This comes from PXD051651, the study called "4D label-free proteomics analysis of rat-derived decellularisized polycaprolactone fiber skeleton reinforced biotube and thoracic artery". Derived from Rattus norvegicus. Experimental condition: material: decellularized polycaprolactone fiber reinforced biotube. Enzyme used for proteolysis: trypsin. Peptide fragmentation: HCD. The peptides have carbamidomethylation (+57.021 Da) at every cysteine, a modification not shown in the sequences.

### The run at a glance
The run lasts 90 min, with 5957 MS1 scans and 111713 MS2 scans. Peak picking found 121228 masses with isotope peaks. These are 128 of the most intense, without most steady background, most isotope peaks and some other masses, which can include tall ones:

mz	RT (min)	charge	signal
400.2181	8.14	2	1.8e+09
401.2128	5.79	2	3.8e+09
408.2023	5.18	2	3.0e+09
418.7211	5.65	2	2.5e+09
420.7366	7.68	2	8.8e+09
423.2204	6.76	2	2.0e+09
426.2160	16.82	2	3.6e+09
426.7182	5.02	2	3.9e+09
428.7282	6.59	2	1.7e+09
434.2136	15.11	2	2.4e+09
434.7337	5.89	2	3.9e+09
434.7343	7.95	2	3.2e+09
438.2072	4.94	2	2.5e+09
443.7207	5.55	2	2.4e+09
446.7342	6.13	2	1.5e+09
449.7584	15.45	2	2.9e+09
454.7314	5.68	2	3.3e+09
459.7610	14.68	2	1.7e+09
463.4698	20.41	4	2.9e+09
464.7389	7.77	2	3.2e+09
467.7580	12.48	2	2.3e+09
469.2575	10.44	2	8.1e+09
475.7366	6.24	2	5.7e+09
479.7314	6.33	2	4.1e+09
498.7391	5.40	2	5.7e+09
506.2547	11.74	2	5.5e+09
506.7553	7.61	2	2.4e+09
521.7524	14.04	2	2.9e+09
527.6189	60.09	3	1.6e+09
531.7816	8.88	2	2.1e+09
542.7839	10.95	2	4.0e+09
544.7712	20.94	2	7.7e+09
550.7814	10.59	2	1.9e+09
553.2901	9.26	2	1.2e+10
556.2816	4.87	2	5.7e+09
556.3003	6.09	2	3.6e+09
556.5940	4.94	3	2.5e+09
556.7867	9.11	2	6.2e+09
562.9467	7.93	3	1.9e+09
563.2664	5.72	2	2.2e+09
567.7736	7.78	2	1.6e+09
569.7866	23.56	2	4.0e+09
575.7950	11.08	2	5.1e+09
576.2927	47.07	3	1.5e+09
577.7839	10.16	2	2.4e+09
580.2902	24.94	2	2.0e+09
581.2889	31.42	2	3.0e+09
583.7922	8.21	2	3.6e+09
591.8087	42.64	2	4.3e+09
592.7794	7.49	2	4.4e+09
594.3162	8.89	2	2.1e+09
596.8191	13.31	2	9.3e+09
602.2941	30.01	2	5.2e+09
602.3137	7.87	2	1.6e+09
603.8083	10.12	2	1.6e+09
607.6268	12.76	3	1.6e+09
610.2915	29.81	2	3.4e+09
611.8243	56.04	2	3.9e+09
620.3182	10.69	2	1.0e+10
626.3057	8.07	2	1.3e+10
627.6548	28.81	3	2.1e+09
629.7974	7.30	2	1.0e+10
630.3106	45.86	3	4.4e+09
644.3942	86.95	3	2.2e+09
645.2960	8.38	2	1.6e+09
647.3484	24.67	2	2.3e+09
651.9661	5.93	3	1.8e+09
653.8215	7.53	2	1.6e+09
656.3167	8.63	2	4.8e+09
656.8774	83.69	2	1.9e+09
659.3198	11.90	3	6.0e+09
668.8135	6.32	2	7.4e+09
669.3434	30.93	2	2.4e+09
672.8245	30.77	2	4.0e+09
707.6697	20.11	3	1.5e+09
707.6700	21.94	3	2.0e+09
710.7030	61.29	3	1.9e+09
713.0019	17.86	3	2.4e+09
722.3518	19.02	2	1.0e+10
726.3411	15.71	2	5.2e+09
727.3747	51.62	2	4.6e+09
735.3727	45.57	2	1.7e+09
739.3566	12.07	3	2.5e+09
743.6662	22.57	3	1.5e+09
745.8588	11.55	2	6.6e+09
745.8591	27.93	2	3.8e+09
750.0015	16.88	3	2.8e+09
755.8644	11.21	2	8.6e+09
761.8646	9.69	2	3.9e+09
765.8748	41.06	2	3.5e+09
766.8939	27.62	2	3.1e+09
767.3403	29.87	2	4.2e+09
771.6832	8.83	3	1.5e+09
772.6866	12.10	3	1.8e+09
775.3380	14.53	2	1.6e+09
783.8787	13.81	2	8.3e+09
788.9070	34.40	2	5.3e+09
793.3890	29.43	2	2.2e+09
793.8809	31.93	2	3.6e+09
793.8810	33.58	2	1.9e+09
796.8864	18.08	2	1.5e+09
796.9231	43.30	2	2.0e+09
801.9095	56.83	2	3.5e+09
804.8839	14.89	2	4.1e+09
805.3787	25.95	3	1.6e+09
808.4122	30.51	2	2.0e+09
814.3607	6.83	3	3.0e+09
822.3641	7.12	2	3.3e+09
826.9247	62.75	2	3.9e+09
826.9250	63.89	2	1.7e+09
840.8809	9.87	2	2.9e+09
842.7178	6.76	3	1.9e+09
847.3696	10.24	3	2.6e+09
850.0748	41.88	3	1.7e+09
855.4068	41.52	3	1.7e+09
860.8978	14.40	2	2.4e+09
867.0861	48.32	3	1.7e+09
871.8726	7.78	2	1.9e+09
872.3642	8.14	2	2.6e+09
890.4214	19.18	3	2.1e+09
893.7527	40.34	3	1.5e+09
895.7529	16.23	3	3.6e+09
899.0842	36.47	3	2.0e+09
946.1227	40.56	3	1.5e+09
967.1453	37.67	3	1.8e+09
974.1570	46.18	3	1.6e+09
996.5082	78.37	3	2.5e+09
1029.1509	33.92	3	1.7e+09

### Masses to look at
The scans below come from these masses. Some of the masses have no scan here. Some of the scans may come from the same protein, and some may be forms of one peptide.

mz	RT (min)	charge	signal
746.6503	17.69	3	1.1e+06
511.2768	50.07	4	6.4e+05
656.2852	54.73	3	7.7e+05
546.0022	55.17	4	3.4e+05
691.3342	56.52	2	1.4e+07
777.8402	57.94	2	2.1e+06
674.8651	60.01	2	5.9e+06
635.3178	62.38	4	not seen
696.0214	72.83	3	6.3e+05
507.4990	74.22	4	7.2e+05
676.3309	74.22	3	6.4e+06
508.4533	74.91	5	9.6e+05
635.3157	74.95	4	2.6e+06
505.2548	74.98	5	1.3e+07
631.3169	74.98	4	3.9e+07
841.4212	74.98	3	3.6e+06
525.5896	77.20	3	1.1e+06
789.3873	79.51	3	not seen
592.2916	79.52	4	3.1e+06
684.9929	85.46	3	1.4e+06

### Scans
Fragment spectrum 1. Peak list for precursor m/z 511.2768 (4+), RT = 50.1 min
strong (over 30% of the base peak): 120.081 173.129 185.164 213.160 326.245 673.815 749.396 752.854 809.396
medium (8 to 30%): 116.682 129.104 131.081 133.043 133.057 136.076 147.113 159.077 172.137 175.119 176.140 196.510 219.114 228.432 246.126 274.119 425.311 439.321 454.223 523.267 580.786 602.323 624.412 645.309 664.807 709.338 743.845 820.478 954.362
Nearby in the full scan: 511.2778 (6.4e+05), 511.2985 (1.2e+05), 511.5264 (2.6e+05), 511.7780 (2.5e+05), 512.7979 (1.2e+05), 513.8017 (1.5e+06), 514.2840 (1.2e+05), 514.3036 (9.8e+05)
Rank 1: VIIVISAGEN[Deamidated]HEEKEFVK
Match confidence: 95%
Protein: Collagen alpha-5(VI) chain (Col6a5, A0A0G2JTX7)
Fragment assignments:
ion	m/z
a2+	185.16
b2+	213.16
y13++	752.85
b3+	326.25
y11++	673.82
imm. F	120.08
y14++	809.40
b4+	425.31
y8++	523.27
y1+	147.11
y12++	709.34
y11-H2O++	664.81
y13-H2O++	743.85
SA-CO internal	131.08
y9++	580.79
y1-H2O+	129.10
y10++	645.31
SA internal	159.08

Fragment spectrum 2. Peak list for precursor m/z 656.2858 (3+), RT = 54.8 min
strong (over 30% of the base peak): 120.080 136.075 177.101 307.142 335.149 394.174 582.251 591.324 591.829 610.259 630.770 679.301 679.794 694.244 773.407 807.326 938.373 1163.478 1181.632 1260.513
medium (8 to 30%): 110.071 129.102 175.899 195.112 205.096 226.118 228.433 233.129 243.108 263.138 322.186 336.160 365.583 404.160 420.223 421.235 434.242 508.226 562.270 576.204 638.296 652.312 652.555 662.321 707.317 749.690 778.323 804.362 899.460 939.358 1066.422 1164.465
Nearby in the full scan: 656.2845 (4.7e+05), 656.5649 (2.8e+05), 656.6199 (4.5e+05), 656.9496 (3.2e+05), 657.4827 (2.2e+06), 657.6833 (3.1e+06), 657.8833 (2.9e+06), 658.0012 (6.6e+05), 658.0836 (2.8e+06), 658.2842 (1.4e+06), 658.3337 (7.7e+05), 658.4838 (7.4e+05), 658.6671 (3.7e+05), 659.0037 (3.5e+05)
Rank 1: GFNQYPPPQMLEDDCR
Match confidence: 99%
Protein: Collagen alpha-5(VI) chain (Col6a5, A0A0G2JTX7)
Fragment assignments:
ion	m/z
y11++	679.30
y2+	335.15
y10++	630.77
y5+	694.24
imm. F	120.08
y6+	807.33
y7+	938.37
b5+	610.26
y9+	1163.48
imm. Y	136.08
y9++	582.25
a2+	177.10
y10+	1260.51
NQ internal	243.11
PPPQ internal	420.22
PP internal	195.11
PQ internal	226.12
b2+	205.10
y8+	1066.42
b7+	804.36
b6+	707.32

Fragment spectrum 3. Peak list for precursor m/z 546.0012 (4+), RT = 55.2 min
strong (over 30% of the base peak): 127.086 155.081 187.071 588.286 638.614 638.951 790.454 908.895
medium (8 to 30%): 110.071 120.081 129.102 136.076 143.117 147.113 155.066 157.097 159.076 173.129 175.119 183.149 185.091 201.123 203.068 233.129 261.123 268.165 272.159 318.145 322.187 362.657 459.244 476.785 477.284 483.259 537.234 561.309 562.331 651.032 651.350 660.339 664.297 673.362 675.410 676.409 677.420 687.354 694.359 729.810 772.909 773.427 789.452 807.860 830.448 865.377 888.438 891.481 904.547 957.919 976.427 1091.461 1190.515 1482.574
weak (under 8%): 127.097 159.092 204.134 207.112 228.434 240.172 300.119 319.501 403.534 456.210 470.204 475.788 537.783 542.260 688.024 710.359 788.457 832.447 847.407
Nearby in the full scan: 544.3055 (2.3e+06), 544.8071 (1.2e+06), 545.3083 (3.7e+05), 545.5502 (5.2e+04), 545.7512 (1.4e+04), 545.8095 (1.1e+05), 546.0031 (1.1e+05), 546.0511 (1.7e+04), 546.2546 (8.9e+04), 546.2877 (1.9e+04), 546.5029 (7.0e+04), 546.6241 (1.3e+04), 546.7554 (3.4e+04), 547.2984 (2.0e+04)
Rank 1: GPLPSN[Deamidated]GVMHVDECVEFHR
Match confidence: 98%
Protein: Cytoplasmic FMR1-interacting protein (Cyfip1, A0ABK0LKV3)
Fragment assignments:
ion	m/z
b2+	155.08
a2+	127.09
y16+++ isotope	638.95
y15++	908.90
y16+++	638.61
y4+	588.29
imm. H	110.07
imm. F	120.08
GV-CO internal	129.10
y3+	459.24
y5+	687.35
y8+	1091.46
y14++	865.38
y10++	664.30
y1+	175.12
b3+	268.17
GV internal	157.10
y11++	729.81
y13++	807.86
y9+	1190.52
y7+	976.43
y8-H2O++	537.23
PS internal	185.09
SN[Deamidated] internal	203.07
a3+	240.17
PSN[Deamidated] internal	300.12
PSN[Deamidated]GV internal	456.21

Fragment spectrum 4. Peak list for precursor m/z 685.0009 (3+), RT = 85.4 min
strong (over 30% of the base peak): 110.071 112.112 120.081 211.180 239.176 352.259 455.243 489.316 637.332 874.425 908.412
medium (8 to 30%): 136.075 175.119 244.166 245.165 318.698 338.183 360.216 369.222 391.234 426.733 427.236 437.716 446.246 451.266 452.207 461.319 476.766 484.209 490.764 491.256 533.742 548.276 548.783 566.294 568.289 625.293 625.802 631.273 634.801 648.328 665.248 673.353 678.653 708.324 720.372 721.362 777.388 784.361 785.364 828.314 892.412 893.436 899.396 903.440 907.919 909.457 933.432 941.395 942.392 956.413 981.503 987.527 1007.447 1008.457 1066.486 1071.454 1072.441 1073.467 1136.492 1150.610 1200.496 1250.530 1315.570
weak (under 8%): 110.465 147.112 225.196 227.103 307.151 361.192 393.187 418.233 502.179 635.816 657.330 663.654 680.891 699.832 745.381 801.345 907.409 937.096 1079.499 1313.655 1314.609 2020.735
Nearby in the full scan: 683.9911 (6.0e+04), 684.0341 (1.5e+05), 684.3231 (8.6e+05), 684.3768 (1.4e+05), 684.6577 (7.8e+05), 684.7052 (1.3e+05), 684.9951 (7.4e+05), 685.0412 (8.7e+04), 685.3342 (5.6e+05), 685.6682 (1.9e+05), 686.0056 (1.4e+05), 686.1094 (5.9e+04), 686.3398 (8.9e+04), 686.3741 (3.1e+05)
Rank 1: [Delta:H(2)C(2)]-VLGFCHYYLPEEQFPK
Match confidence: 65%
Protein: Sodium/potassium-transporting ATPase subunit alpha-3 (Atp1a3, P06687), if the peptide is right
Fragment assignments:
ion	m/z
a2+	211.18
imm. F	120.08
y7+	874.43
b2+	239.18
imm. H	110.07
imm. Y	136.08
y14++	907.92
y2+	244.17
y7++	437.72
b8++	533.74
PEEQF internal	631.27
b8+	1066.49
y8+	987.53
b7++	452.21
y14-NH3++	899.40
y6+	777.39
y3+	391.23
y5+	648.33
y1+	147.11
y10+	1313.66
y10++	657.33

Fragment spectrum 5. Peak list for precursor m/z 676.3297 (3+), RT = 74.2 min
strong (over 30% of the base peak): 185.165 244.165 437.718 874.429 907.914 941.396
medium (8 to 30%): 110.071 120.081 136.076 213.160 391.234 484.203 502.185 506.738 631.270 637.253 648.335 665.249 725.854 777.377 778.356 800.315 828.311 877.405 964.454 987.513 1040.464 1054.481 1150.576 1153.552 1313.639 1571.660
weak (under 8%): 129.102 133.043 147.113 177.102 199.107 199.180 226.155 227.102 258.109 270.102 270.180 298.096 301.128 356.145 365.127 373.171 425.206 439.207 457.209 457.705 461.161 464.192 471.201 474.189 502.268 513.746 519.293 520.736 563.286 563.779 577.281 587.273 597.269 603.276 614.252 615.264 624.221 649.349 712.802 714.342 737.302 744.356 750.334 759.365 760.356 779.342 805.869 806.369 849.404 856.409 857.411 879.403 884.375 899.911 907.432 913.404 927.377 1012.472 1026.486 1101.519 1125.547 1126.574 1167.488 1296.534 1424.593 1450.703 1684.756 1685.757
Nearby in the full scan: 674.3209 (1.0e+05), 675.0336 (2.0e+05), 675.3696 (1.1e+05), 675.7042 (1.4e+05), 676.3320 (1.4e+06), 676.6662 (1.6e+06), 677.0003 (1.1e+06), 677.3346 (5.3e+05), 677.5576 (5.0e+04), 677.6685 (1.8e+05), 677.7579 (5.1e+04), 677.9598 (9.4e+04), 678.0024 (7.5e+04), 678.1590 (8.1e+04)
Rank 1: VLGFCHYYLPEEQFPK
Match confidence: 99%
Protein: Sodium/potassium-transporting ATPase subunit alpha-3 (Atp1a3, P06687)
Fragment assignments:
ion	m/z
y7+	874.43
a2+	185.17
y14++	907.91
y7++	437.72
y2+	244.17
b2+	213.16
y9+	1150.58
b8+	1040.46
y15++	964.45
y8+	987.51
PEEQF internal	631.27
y10+	1313.64
y6+	777.38
imm. F	120.08
y5+	648.34
imm. Y	136.08
b9+	1153.55
PEEQ internal	484.20
y3+	391.23
b7+	877.41
GFCH internal	502.19
imm. H	110.07
y11++	725.85
y2-H2O+	226.16
y12++ isotope	806.37
y4+	519.29
PE internal	227.10
y12++	805.87
PEE internal	356.15
y1+	147.11
y1-H2O+	129.10
imm. C(cam)	133.04
b6+	714.34
y13++	879.40
y11+	1450.70
CH internal	298.10
a8+	1012.47
b3+	270.18
PE-CO internal	199.11
y7-NH3+	857.41
CHY internal	461.16
a9+	1125.55
HY internal	301.13
CHYY internal	624.22
a7+	849.40
GFC internal	365.13
CH-CO internal	270.10
b8++	520.74
b5+	577.28
b7++	439.21
y6-H2O+	759.37
y6-NH3+	760.36
EQ internal	258.11
y4-NH3+	502.27
HYY internal	464.19

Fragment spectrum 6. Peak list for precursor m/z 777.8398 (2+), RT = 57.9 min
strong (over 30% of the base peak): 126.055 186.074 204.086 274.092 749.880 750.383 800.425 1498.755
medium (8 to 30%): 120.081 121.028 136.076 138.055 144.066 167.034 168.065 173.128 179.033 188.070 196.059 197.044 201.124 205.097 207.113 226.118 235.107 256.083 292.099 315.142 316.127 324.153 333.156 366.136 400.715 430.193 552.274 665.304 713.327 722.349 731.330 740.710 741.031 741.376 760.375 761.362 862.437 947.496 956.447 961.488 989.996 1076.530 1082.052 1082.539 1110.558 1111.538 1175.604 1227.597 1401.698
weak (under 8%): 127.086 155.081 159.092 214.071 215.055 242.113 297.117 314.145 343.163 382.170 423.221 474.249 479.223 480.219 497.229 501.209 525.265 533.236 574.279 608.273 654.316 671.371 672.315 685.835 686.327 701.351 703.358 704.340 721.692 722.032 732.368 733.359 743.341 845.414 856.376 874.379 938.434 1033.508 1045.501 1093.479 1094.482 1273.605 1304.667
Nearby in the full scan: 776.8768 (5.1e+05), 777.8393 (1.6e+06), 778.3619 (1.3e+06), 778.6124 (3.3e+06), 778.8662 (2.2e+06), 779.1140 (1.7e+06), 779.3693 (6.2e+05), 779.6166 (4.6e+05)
Rank 1: TVNDLEDSYGQQW
Match confidence: 90%
Protein: Sodium/potassium-transporting ATPase subunit alpha-3 (Atp1a3, P06687)
Fragment assignments:
ion	m/z
y2-NH3+	316.13
y1+	205.10
a2+	173.13
imm. Y	136.08
y2+	333.16
b2+	201.12
b4+	430.19
imm. W	159.09
b6+	672.32
b5-H2O+	525.27
y4-NH3+	501.21
b8-H2O+	856.38
b8+	874.38

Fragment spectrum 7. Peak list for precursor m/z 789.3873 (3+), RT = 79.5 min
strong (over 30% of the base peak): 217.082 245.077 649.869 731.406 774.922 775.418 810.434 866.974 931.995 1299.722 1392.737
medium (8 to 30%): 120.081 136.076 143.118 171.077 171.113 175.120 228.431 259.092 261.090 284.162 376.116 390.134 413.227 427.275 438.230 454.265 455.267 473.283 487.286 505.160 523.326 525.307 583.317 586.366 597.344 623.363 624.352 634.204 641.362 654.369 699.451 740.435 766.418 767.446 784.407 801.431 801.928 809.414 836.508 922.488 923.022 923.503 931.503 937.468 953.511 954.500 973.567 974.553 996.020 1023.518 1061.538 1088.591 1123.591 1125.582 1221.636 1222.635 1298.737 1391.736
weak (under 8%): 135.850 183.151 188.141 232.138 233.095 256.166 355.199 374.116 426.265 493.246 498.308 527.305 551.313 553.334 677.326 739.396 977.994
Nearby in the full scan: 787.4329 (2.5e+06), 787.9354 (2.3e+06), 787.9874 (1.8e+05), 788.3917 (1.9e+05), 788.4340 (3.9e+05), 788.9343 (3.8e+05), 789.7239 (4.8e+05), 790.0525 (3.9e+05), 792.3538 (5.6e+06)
Rank 1: DEMEELASYPLDHHLIQLGR
Match confidence: 99%
Protein: Collagen alpha-5(VI) chain (Col6a5, A0A0G2JTX7)
Fragment assignments:
ion	m/z
y14++	810.43
y11++	649.87
b2+	245.08
y13++ isotope	775.42
y15++	866.97
y12++	731.41
y13++	774.92
a2+	217.08
y11+	1298.74
y17++	996.02
y16++	931.50
y7+	836.51
y8+	973.57
y16-H2O++	922.49
LG-CO internal	143.12
EM internal	261.09
EME internal	390.13
y18++	1061.54
b3+	376.12
b5+	634.20
y14-NH3++	801.93
b4+	505.16
y6+	699.45
imm. Y	136.08
y4+	473.28
LG internal	171.11
y9+	1088.59
y11-NH3++	641.36
y5+	586.37
y1+	175.12
y8++	487.29
EE internal	259.09
y14-H2O++	801.43
y2+	232.14
EM-CO internal	233.10

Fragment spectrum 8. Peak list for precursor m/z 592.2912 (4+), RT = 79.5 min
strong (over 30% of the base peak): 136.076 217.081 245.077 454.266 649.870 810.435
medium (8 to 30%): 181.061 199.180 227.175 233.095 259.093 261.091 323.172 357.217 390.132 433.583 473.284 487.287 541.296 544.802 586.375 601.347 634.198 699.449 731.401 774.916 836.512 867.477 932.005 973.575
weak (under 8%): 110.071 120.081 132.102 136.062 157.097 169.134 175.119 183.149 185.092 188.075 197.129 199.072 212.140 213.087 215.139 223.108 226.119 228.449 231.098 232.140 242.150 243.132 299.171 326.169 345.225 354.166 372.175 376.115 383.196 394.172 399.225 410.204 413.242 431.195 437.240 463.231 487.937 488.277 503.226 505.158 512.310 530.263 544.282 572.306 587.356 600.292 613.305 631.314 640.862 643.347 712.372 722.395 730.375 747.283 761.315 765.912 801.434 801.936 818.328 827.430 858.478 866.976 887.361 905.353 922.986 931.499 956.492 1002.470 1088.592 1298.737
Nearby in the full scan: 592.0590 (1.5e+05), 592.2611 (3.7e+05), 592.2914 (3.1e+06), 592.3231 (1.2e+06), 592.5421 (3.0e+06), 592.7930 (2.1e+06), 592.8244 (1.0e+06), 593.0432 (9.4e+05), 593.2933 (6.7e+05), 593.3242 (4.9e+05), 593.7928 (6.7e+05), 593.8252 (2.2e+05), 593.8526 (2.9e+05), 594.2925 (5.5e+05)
The same neutral mass as scan 7, in a different charge state and at about the same time. The peaks in common include scan 7's y9+, y11+, y11++, y12++, y13++, y14++, y15++ and y16++.
Rank 1: DEMEELASYPLDHHLIQLGR
Match confidence: 99%
Protein: Collagen alpha-5(VI) chain (Col6a5, A0A0G2JTX7)
Fragment assignments:
ion	m/z
y11++	649.87
imm. Y	136.08
a2+	217.08
b2+	245.08
y14++	810.44
y13++	774.92
y12++	731.40
y7+	836.51
y8++	487.29
EME internal	390.13
y11+++	433.58
EM internal	261.09
y6+	699.45
y15++ isotope	867.48
y9++	544.80
y5+	586.38
EM-CO internal	233.10
y16++ isotope	932.01
y4+	473.28
EE internal	259.09
y10++	601.35
y8+	973.58
b5+	634.20
y11-H2O++	640.86
y15++	866.98
PLD internal	326.17
EL internal	243.13
y16++	931.50
b6+	747.28
y11+	1298.74
EEL-H2O internal	354.17
y14-H2O++ isotope	801.94
y14-H2O++	801.43
PLDHH internal	600.29
imm. H	110.07
EL-CO internal	215.14
y9+	1088.59
IQ internal	242.15
b3+	376.12
y13-H2O++	765.91
y12-H2O++	722.40
y12+++	487.94
PLDH internal	463.23
EE-CO internal	231.10
y16-NH3++	922.99
y3+	345.23
b7+	818.33
EEL internal	372.18
y2+	232.14
b17-H2O++	1002.47
y1+	175.12
b4+	505.16
QLG internal	299.17
b8+	905.35
Probable co-eluting peptide: ILMDAVSPPQI (2+, m/z 592.32): y1+ 132.10, b2+ 227.18, y4+ 454.27, y5+ 541.30, b5+ 544.28, b6+ 643.35, b7+ 730.38, b8+ 827.43

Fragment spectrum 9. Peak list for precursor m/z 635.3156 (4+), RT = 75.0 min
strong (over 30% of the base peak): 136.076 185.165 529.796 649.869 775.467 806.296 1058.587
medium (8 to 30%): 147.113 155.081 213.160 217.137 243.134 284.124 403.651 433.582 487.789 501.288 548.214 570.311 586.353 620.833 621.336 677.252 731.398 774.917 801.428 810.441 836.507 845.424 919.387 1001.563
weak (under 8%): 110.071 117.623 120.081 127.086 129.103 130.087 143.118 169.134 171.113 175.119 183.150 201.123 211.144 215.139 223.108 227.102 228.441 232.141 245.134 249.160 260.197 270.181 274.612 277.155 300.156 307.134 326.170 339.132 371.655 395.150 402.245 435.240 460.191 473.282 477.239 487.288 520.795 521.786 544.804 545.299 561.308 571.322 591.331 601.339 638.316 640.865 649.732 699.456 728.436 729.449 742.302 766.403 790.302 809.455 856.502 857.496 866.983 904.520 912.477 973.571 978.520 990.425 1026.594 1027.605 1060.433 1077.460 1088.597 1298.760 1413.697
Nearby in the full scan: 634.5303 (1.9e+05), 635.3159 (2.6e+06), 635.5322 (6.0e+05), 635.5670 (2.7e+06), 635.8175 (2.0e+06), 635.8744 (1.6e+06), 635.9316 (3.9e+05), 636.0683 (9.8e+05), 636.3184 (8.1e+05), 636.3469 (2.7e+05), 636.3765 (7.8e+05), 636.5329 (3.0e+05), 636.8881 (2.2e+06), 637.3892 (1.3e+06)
Against scan 7, the neutral mass is about 172.09 Da heavier. Shared peaks include that scan's y8+, y8++, y9+, y11++, y12++, y13++, y14++ and y15++. Shifted by that mass: scan 7's b3+ to 548.21 (b4+ here), b4+ to 677.25 (b5+ here), b5+ to 806.30 (b6+ here).
Rank 1: RDEM[Oxidation]EELASYPLDHHLIQLGR
Match confidence: 99%
Protein: Collagen alpha-5(VI) chain (Col6a5, A0A0G2JTX7)
Fragment assignments:
ion	m/z
y11++	649.87
imm. Y	136.08
b6+	806.30
y13++	774.92
y14++	810.44
b5+	677.25
y7+	836.51
y16+++	621.34
y12++	731.40
b7+	919.39
b6++	403.65
y11+++	433.58
b4+	548.21
y14-H2O++	801.43
y8+	973.57
y6+	699.46
y10++	601.34
y15++	866.98
y8++	487.29
b5++	339.13
y4+	473.28
PLD internal	326.17
y11-H2O++	640.87
b9+	1077.46
y9+	1088.60
y1+	175.12
y9++	544.80
y13-NH3++	766.40
imm. H	110.07
b7++	460.19
b9-NH3+	1060.43
y2+	232.14
b4++	274.61
b8+	990.43
b6-CH4SO+	742.30

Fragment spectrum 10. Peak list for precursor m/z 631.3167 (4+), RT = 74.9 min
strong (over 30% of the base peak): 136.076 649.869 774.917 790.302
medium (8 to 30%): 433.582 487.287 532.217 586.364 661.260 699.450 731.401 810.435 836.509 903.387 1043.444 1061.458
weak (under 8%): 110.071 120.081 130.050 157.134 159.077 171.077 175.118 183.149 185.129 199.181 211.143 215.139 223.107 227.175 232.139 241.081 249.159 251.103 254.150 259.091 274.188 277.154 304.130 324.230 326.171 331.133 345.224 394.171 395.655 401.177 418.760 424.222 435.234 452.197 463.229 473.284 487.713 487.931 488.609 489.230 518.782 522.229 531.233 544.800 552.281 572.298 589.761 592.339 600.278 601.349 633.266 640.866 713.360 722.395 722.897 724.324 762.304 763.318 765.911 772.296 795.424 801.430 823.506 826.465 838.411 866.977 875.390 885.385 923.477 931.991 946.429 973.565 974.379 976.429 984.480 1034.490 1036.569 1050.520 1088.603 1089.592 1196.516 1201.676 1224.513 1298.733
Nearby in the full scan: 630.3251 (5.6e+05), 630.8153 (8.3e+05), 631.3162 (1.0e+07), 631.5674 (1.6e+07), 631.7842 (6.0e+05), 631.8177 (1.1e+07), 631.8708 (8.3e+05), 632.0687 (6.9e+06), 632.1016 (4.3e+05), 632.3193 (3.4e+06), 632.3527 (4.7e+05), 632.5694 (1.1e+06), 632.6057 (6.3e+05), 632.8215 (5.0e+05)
Compared with scan 9, the neutral mass is about 16.00 Da lighter. Shared peaks include that scan's y9++, y10++, y11++, y11+++, y12++, y13++, y14++ and y15++. Moved by the same mass, divided by the ion's charge: that scan's b4+ to 532.22, b5+ to 661.26, b5++ to 331.13, b6+ to 790.30, b6++ to 395.66.
Rank 1: RDEMEELASYPLDHHLIQLGR
Match confidence: 99%
Protein: Collagen alpha-5(VI) chain (Col6a5, A0A0G2JTX7)
Fragment assignments:
ion	m/z
y11++	649.87
b6+	790.30
imm. Y	136.08
y13++	774.92
y14++	810.44
b7+	903.39
b5+	661.26
y12++	731.40
y11+++	433.58
b9-H2O+	1043.44
y7+	836.51
y8++	487.29
b4+	532.22
y6+	699.45
b9+	1061.46
y5+	586.36
y11-H2O++	640.87
y8+	973.57
SY-CO internal	223.11
y4+	473.28
y14-H2O++	801.43
PLD internal	326.17
y15++	866.98
b7++	452.20
y9++	544.80
y10++	601.35
y9+	1088.60
PL-CO internal	183.15
y11+	1298.73
b3+	401.18
a6+	762.30
b6++	395.66
y13-H2O++	765.91
LI-CO internal	199.18
PL internal	211.14
LI internal	227.18
b10+	1224.51
EE-H2O internal	241.08
y2+	232.14
y1+	175.12
y12+++	487.93
y7++	418.76
a7+	875.39
PLDH internal	463.23
y12-H2O++ isotope	722.90
b5++	331.13
imm. H	110.07
EE internal	259.09
y3+	345.22
b7-H2O+	885.39
a5+	633.27
b9-H2O++	522.23
y12-H2O++	722.40
b9++	531.23
LA internal	185.13
y10+	1201.68
b8++	487.71
b6-H2O+	772.30
SY internal	251.10
a10+	1196.52
LA-CO internal	157.13
AS internal	159.08
y10-H2O++	592.34
YPLD internal	489.23

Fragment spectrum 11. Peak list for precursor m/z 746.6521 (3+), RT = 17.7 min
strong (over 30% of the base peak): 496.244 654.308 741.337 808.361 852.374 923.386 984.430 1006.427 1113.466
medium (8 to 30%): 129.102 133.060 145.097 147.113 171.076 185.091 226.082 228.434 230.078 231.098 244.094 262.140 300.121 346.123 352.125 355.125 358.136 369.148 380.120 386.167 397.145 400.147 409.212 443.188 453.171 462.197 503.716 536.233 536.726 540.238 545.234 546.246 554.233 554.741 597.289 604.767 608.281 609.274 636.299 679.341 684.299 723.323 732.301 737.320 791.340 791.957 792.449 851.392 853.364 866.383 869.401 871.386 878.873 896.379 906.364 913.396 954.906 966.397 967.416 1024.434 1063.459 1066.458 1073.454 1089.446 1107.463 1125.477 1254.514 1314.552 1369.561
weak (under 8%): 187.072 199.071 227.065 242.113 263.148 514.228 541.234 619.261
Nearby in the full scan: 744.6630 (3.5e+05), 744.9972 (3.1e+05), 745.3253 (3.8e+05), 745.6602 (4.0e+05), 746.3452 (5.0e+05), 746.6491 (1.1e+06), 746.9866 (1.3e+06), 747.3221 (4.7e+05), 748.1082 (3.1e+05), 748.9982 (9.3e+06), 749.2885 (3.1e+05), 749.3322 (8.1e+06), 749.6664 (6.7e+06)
Rank 1: DNQIHEADTTEDQSGTSFDK
Match confidence: 99%
Protein: Sodium/potassium-transporting ATPase subunit alpha-3 (Atp1a3, P06687)
Fragment assignments:
ion	m/z
y7+	741.34
y6+	654.31
y9+	984.43
b8+	923.39
b9-H2O+	1006.43
y8-NH3+	852.37
y4+	496.24
y10+	1113.47
b7+	808.36
y8+	869.40
y2+	262.14
b10-H2O+	1107.46
b3+	358.14
b10+	1125.48
b6+	737.32
b5+	608.28
y5+	597.29
b9+	1024.43
b10-H2O++	554.23
DQ internal	244.09
b11+	1254.51
y3+	409.21
b7-NH3+	791.34
TED internal	346.12
b12+	1369.56
y6-H2O+	636.30
TE internal	231.10
b8-NH3+	906.36
y1-H2O+	129.10
y7-H2O+	723.32
b9-H2O++	503.72
b8++	462.20
y1+	147.11
b2+	230.08
y8-H2O+	851.39
HEAD internal	453.17
AD internal	187.07
b11-NH3++	619.26

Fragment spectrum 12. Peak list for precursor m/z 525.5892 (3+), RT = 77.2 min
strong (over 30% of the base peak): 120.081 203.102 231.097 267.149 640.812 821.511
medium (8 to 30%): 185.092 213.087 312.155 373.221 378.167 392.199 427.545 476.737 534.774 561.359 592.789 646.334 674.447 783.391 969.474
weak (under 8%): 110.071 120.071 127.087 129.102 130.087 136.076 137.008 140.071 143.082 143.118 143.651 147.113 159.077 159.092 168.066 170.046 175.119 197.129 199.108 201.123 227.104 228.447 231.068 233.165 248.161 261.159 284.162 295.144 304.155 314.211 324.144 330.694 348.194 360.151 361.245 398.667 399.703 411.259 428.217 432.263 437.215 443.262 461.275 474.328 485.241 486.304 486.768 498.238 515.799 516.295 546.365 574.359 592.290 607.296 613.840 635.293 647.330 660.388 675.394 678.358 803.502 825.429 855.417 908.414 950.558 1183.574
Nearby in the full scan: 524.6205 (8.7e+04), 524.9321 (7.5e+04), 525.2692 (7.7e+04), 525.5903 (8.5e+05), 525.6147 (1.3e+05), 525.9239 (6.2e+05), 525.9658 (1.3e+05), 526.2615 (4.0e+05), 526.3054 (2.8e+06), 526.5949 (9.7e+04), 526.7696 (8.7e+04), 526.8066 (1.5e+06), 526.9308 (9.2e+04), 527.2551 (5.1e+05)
Rank 1: FFPDVWHCLPTR
Match confidence: 99%
Protein: Cell division cycle and apoptosis regulator protein 1 (Ccar1, D4A2P1)
Fragment assignments:
ion	m/z
imm. F	120.08
y10++	640.81
a2+	267.15
y6+	783.39
y5+	646.33
y7+	969.47
y10+++	427.55
PDV internal	312.16
y3+	373.22
b3+	392.20
y9++ isotope	592.79
y8++	534.77
y9++	592.29
imm. H	110.07
PDVWH internal	635.29
y1+	175.12
b2+	295.14
imm. W	159.09
y4+	486.30
y7++	485.24
y9+	1183.57
PDVW internal	498.24

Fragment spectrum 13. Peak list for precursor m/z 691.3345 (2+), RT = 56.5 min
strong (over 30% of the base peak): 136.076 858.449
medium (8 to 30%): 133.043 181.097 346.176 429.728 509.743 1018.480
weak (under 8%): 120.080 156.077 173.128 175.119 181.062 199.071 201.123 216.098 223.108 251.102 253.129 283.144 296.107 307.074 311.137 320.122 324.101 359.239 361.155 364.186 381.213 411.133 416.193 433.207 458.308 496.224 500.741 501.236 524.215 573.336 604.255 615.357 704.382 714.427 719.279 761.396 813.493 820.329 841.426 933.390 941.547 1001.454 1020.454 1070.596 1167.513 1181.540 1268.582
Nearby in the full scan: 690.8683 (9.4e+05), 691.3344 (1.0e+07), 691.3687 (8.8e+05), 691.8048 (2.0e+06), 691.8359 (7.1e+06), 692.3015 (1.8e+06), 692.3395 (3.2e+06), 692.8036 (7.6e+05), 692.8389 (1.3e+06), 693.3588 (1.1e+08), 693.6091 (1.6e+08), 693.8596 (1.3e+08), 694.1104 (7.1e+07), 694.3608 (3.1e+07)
Rank 1: LSYCPGMDVALR
Match confidence: 99%
Protein: Sodium/potassium-transporting ATPase subunit alpha-3 (Atp1a3, P06687)
Fragment assignments:
ion	m/z
y8+	858.45
imm. Y	136.08
y9+	1018.48
y9++	509.74
b3-H2O+	346.18
y8++	429.73
imm. C(cam)	133.04
y7+	761.40
YC internal	324.10
y10+	1181.54
b2+	201.12
y4+	458.31
a4+	496.22
y11+	1268.58
b3+	364.19
YC-CO internal	296.11
y5+	573.34
y1+	175.12
a2+	173.13
y6+	704.38
y9-H2O++	500.74
b4+	524.22
SYC internal	411.13
y3+	359.24
SY-CO internal	223.11
SY internal	251.10
y8-NH3+	841.43
y9-NH3+	1001.45

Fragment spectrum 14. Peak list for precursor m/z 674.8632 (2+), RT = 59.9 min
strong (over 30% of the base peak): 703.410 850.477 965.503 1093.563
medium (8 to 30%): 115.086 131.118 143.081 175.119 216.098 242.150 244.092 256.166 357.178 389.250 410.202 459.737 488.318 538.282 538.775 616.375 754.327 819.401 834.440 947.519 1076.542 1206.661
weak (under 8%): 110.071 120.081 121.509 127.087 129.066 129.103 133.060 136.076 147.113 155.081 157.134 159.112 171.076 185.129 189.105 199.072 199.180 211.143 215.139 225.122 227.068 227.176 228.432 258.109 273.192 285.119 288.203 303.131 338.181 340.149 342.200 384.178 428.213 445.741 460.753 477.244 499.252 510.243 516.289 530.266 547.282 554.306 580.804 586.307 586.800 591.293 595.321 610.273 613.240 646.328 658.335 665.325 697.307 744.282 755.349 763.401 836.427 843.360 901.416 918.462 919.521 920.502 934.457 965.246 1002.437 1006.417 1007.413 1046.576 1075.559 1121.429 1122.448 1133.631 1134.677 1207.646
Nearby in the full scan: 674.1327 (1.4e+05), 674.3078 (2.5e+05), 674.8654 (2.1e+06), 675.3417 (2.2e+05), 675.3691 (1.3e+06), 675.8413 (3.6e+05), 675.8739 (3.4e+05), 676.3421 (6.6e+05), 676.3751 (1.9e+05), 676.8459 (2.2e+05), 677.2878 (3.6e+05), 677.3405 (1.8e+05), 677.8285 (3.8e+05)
Rank 1: AALQDFSQVTLR
Match confidence: 99%
Protein: Cytoplasmic FMR1-interacting protein (Cyfip1, A0ABK0LKV3)
Fragment assignments:
ion	m/z
y8+	965.50
y9+	1093.56
y7+	850.48
y6+	703.41
LQ internal	242.15
y3+	389.25
y9-H2O++	538.28
y9-NH3+	1076.54
b3+	256.17
LQD internal	357.18
b2+	143.08
y1+	175.12
y5+	616.38
y4+	488.32
SQ internal	216.10
y9-NH3++	538.78
QD internal	244.09
a2+	115.09
imm. F	120.08
y2+	288.20
y9++	547.28
AL-CO internal	157.13
y9-H2O+	1075.56
AL internal	185.13
TL internal	215.14
b5+	499.25
ALQD internal	428.21

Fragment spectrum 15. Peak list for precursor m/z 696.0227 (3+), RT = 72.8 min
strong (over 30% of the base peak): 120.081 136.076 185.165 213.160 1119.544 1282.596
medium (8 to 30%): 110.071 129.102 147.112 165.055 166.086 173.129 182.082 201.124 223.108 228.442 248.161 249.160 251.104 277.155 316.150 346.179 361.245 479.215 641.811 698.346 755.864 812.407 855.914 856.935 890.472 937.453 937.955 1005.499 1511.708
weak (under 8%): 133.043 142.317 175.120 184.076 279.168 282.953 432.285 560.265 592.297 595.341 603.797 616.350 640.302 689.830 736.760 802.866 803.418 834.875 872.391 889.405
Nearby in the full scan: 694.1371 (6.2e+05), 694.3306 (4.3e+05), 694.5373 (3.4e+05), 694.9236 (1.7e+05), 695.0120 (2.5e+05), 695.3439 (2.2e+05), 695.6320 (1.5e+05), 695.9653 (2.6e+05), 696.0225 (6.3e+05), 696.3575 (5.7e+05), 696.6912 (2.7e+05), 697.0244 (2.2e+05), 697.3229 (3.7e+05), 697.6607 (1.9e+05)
Rank 1: VLYSLDLYNDSAHYALTK
Match confidence: 99%
Protein: Cytoplasmic FMR1-interacting protein (Cyfip1, A0ABK0LKV3)
Fragment assignments:
ion	m/z
a2+	185.17
imm. Y	136.08
b2+	213.16
y10+	1119.54
y11+	1282.60
y16++ isotope	937.96
y15++	855.91
y9+	1005.50
y16++	937.45
y14++	812.41
y12++	698.35
YSLD internal	479.22
y8+	890.47
y13++	755.86
SLD internal	316.15
y11++	641.81
YS internal	251.10
SL internal	201.12
y1-H2O+	129.10
y1+	147.11
y2+	248.16
YS-CO internal	223.11
LY-CO internal	249.16
imm. H	110.07
SL-CO internal	173.13
y3+	361.25
LY internal	277.16
y4+	432.29
y5+	595.34
y10++	560.27
y12-NH3++	689.83

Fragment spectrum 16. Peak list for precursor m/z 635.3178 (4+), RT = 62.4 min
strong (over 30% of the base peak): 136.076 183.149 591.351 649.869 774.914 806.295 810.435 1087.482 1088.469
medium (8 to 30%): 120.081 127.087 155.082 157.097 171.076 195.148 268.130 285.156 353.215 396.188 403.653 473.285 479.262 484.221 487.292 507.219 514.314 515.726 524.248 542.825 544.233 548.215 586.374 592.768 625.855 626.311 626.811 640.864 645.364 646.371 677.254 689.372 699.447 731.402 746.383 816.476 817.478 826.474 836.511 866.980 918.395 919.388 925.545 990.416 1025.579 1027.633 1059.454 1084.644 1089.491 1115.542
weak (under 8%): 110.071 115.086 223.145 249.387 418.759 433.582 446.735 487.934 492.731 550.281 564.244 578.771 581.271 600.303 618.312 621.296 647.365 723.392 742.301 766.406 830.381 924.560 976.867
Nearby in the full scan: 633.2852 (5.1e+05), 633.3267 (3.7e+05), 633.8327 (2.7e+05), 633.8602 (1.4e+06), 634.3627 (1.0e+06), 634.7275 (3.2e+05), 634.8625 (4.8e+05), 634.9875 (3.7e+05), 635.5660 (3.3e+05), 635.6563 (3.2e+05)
The same precursor as scan 9, but 13 min earlier. Recurring here: that scan's y7+, y8++, y11++, y11+++, y12++, y13++, y14++ and y15++.
Rank 1: RDEM[Oxidation]EELASYPLDHHLIQLGR
Match confidence: 99%
Protein: Collagen alpha-5(VI) chain (Col6a5, A0A0G2JTX7)
Fragment assignments:
ion	m/z
y11++	649.87
b6+	806.30
y13++	774.91
imm. Y	136.08
y14++	810.44
b7+	919.39
b5+	677.25
y12++	731.40
b6++	403.65
y8++	487.29
b9-H2O+	1059.45
y7+	836.51
b8+	990.42
y15++	866.98
y5+	586.37
y6+	699.45
b4+	548.22
y11-H2O++	640.86
y4+	473.29
b6-CH4SO+	742.30
imm. H	110.07
y11+++	433.58
y12+++	487.93
y7++	418.76
y13-NH3++	766.41

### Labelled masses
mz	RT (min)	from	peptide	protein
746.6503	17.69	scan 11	DNQIHEADTTEDQSGTSFDK	Atp1a3
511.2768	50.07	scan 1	VIIVISAGEN[Deamidated]HEEKEFVK	Col6a5
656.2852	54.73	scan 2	GFNQYPPPQMLEDDCR	Col6a5
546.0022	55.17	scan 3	GPLPSN[Deamidated]GVMHVDECVEFHR	Cyfip1
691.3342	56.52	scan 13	LSYCPGMDVALR	Atp1a3
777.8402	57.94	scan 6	TVNDLEDSYGQQW	Atp1a3
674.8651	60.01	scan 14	AALQDFSQVTLR	Cyfip1
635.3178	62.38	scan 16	RDEM[Oxidation]EELASYPLDHHLIQLGR	Col6a5
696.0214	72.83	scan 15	VLYSLDLYNDSAHYALTK	Cyfip1
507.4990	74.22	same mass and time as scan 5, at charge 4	VLGFCHYYLPEEQFPK	Atp1a3
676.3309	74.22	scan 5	VLGFCHYYLPEEQFPK	Atp1a3
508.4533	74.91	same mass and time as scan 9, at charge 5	RDEM[Oxidation]EELASYPLDHHLIQLGR	Col6a5
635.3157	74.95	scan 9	RDEM[Oxidation]EELASYPLDHHLIQLGR	Col6a5
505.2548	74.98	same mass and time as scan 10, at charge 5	RDEMEELASYPLDHHLIQLGR	Col6a5
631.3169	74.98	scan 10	RDEMEELASYPLDHHLIQLGR	Col6a5
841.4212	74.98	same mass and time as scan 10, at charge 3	RDEMEELASYPLDHHLIQLGR	Col6a5
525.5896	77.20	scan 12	FFPDVWHCLPTR	Ccar1
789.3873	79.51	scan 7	DEMEELASYPLDHHLIQLGR	Col6a5
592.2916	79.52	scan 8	DEMEELASYPLDHHLIQLGR	Col6a5
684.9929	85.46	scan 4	[Delta:H(2)C(2)]-VLGFCHYYLPEEQFPK (uncertain)	Atp1a3, if the peptide is right

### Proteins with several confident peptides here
- Scans 1, 2, 7, 8, 9, 10 and 16: 4 peptides of Collagen alpha-5(VI) chain (Col6a5, A0A0G2JTX7). These scans cover residues 2107-2124, 2147-2167 and 2190-2205 of its 2635 residues.
- Scans 3, 14 and 15: 3 peptides of Cytoplasmic FMR1-interacting protein (Cyfip1, A0ABK0LKV3). These scans cover residues 489-500, 671-688 and 1118-1136 of its 1260 residues.
- Scans 5, 6, 11 and 13: 4 peptides of Sodium/potassium-transporting ATPase subunit alpha-3 (Atp1a3, P06687). These scans cover residues 384-403, 542-557, 884-896 and 958-969 of its 1013 residues. Scan 4 may belong here too.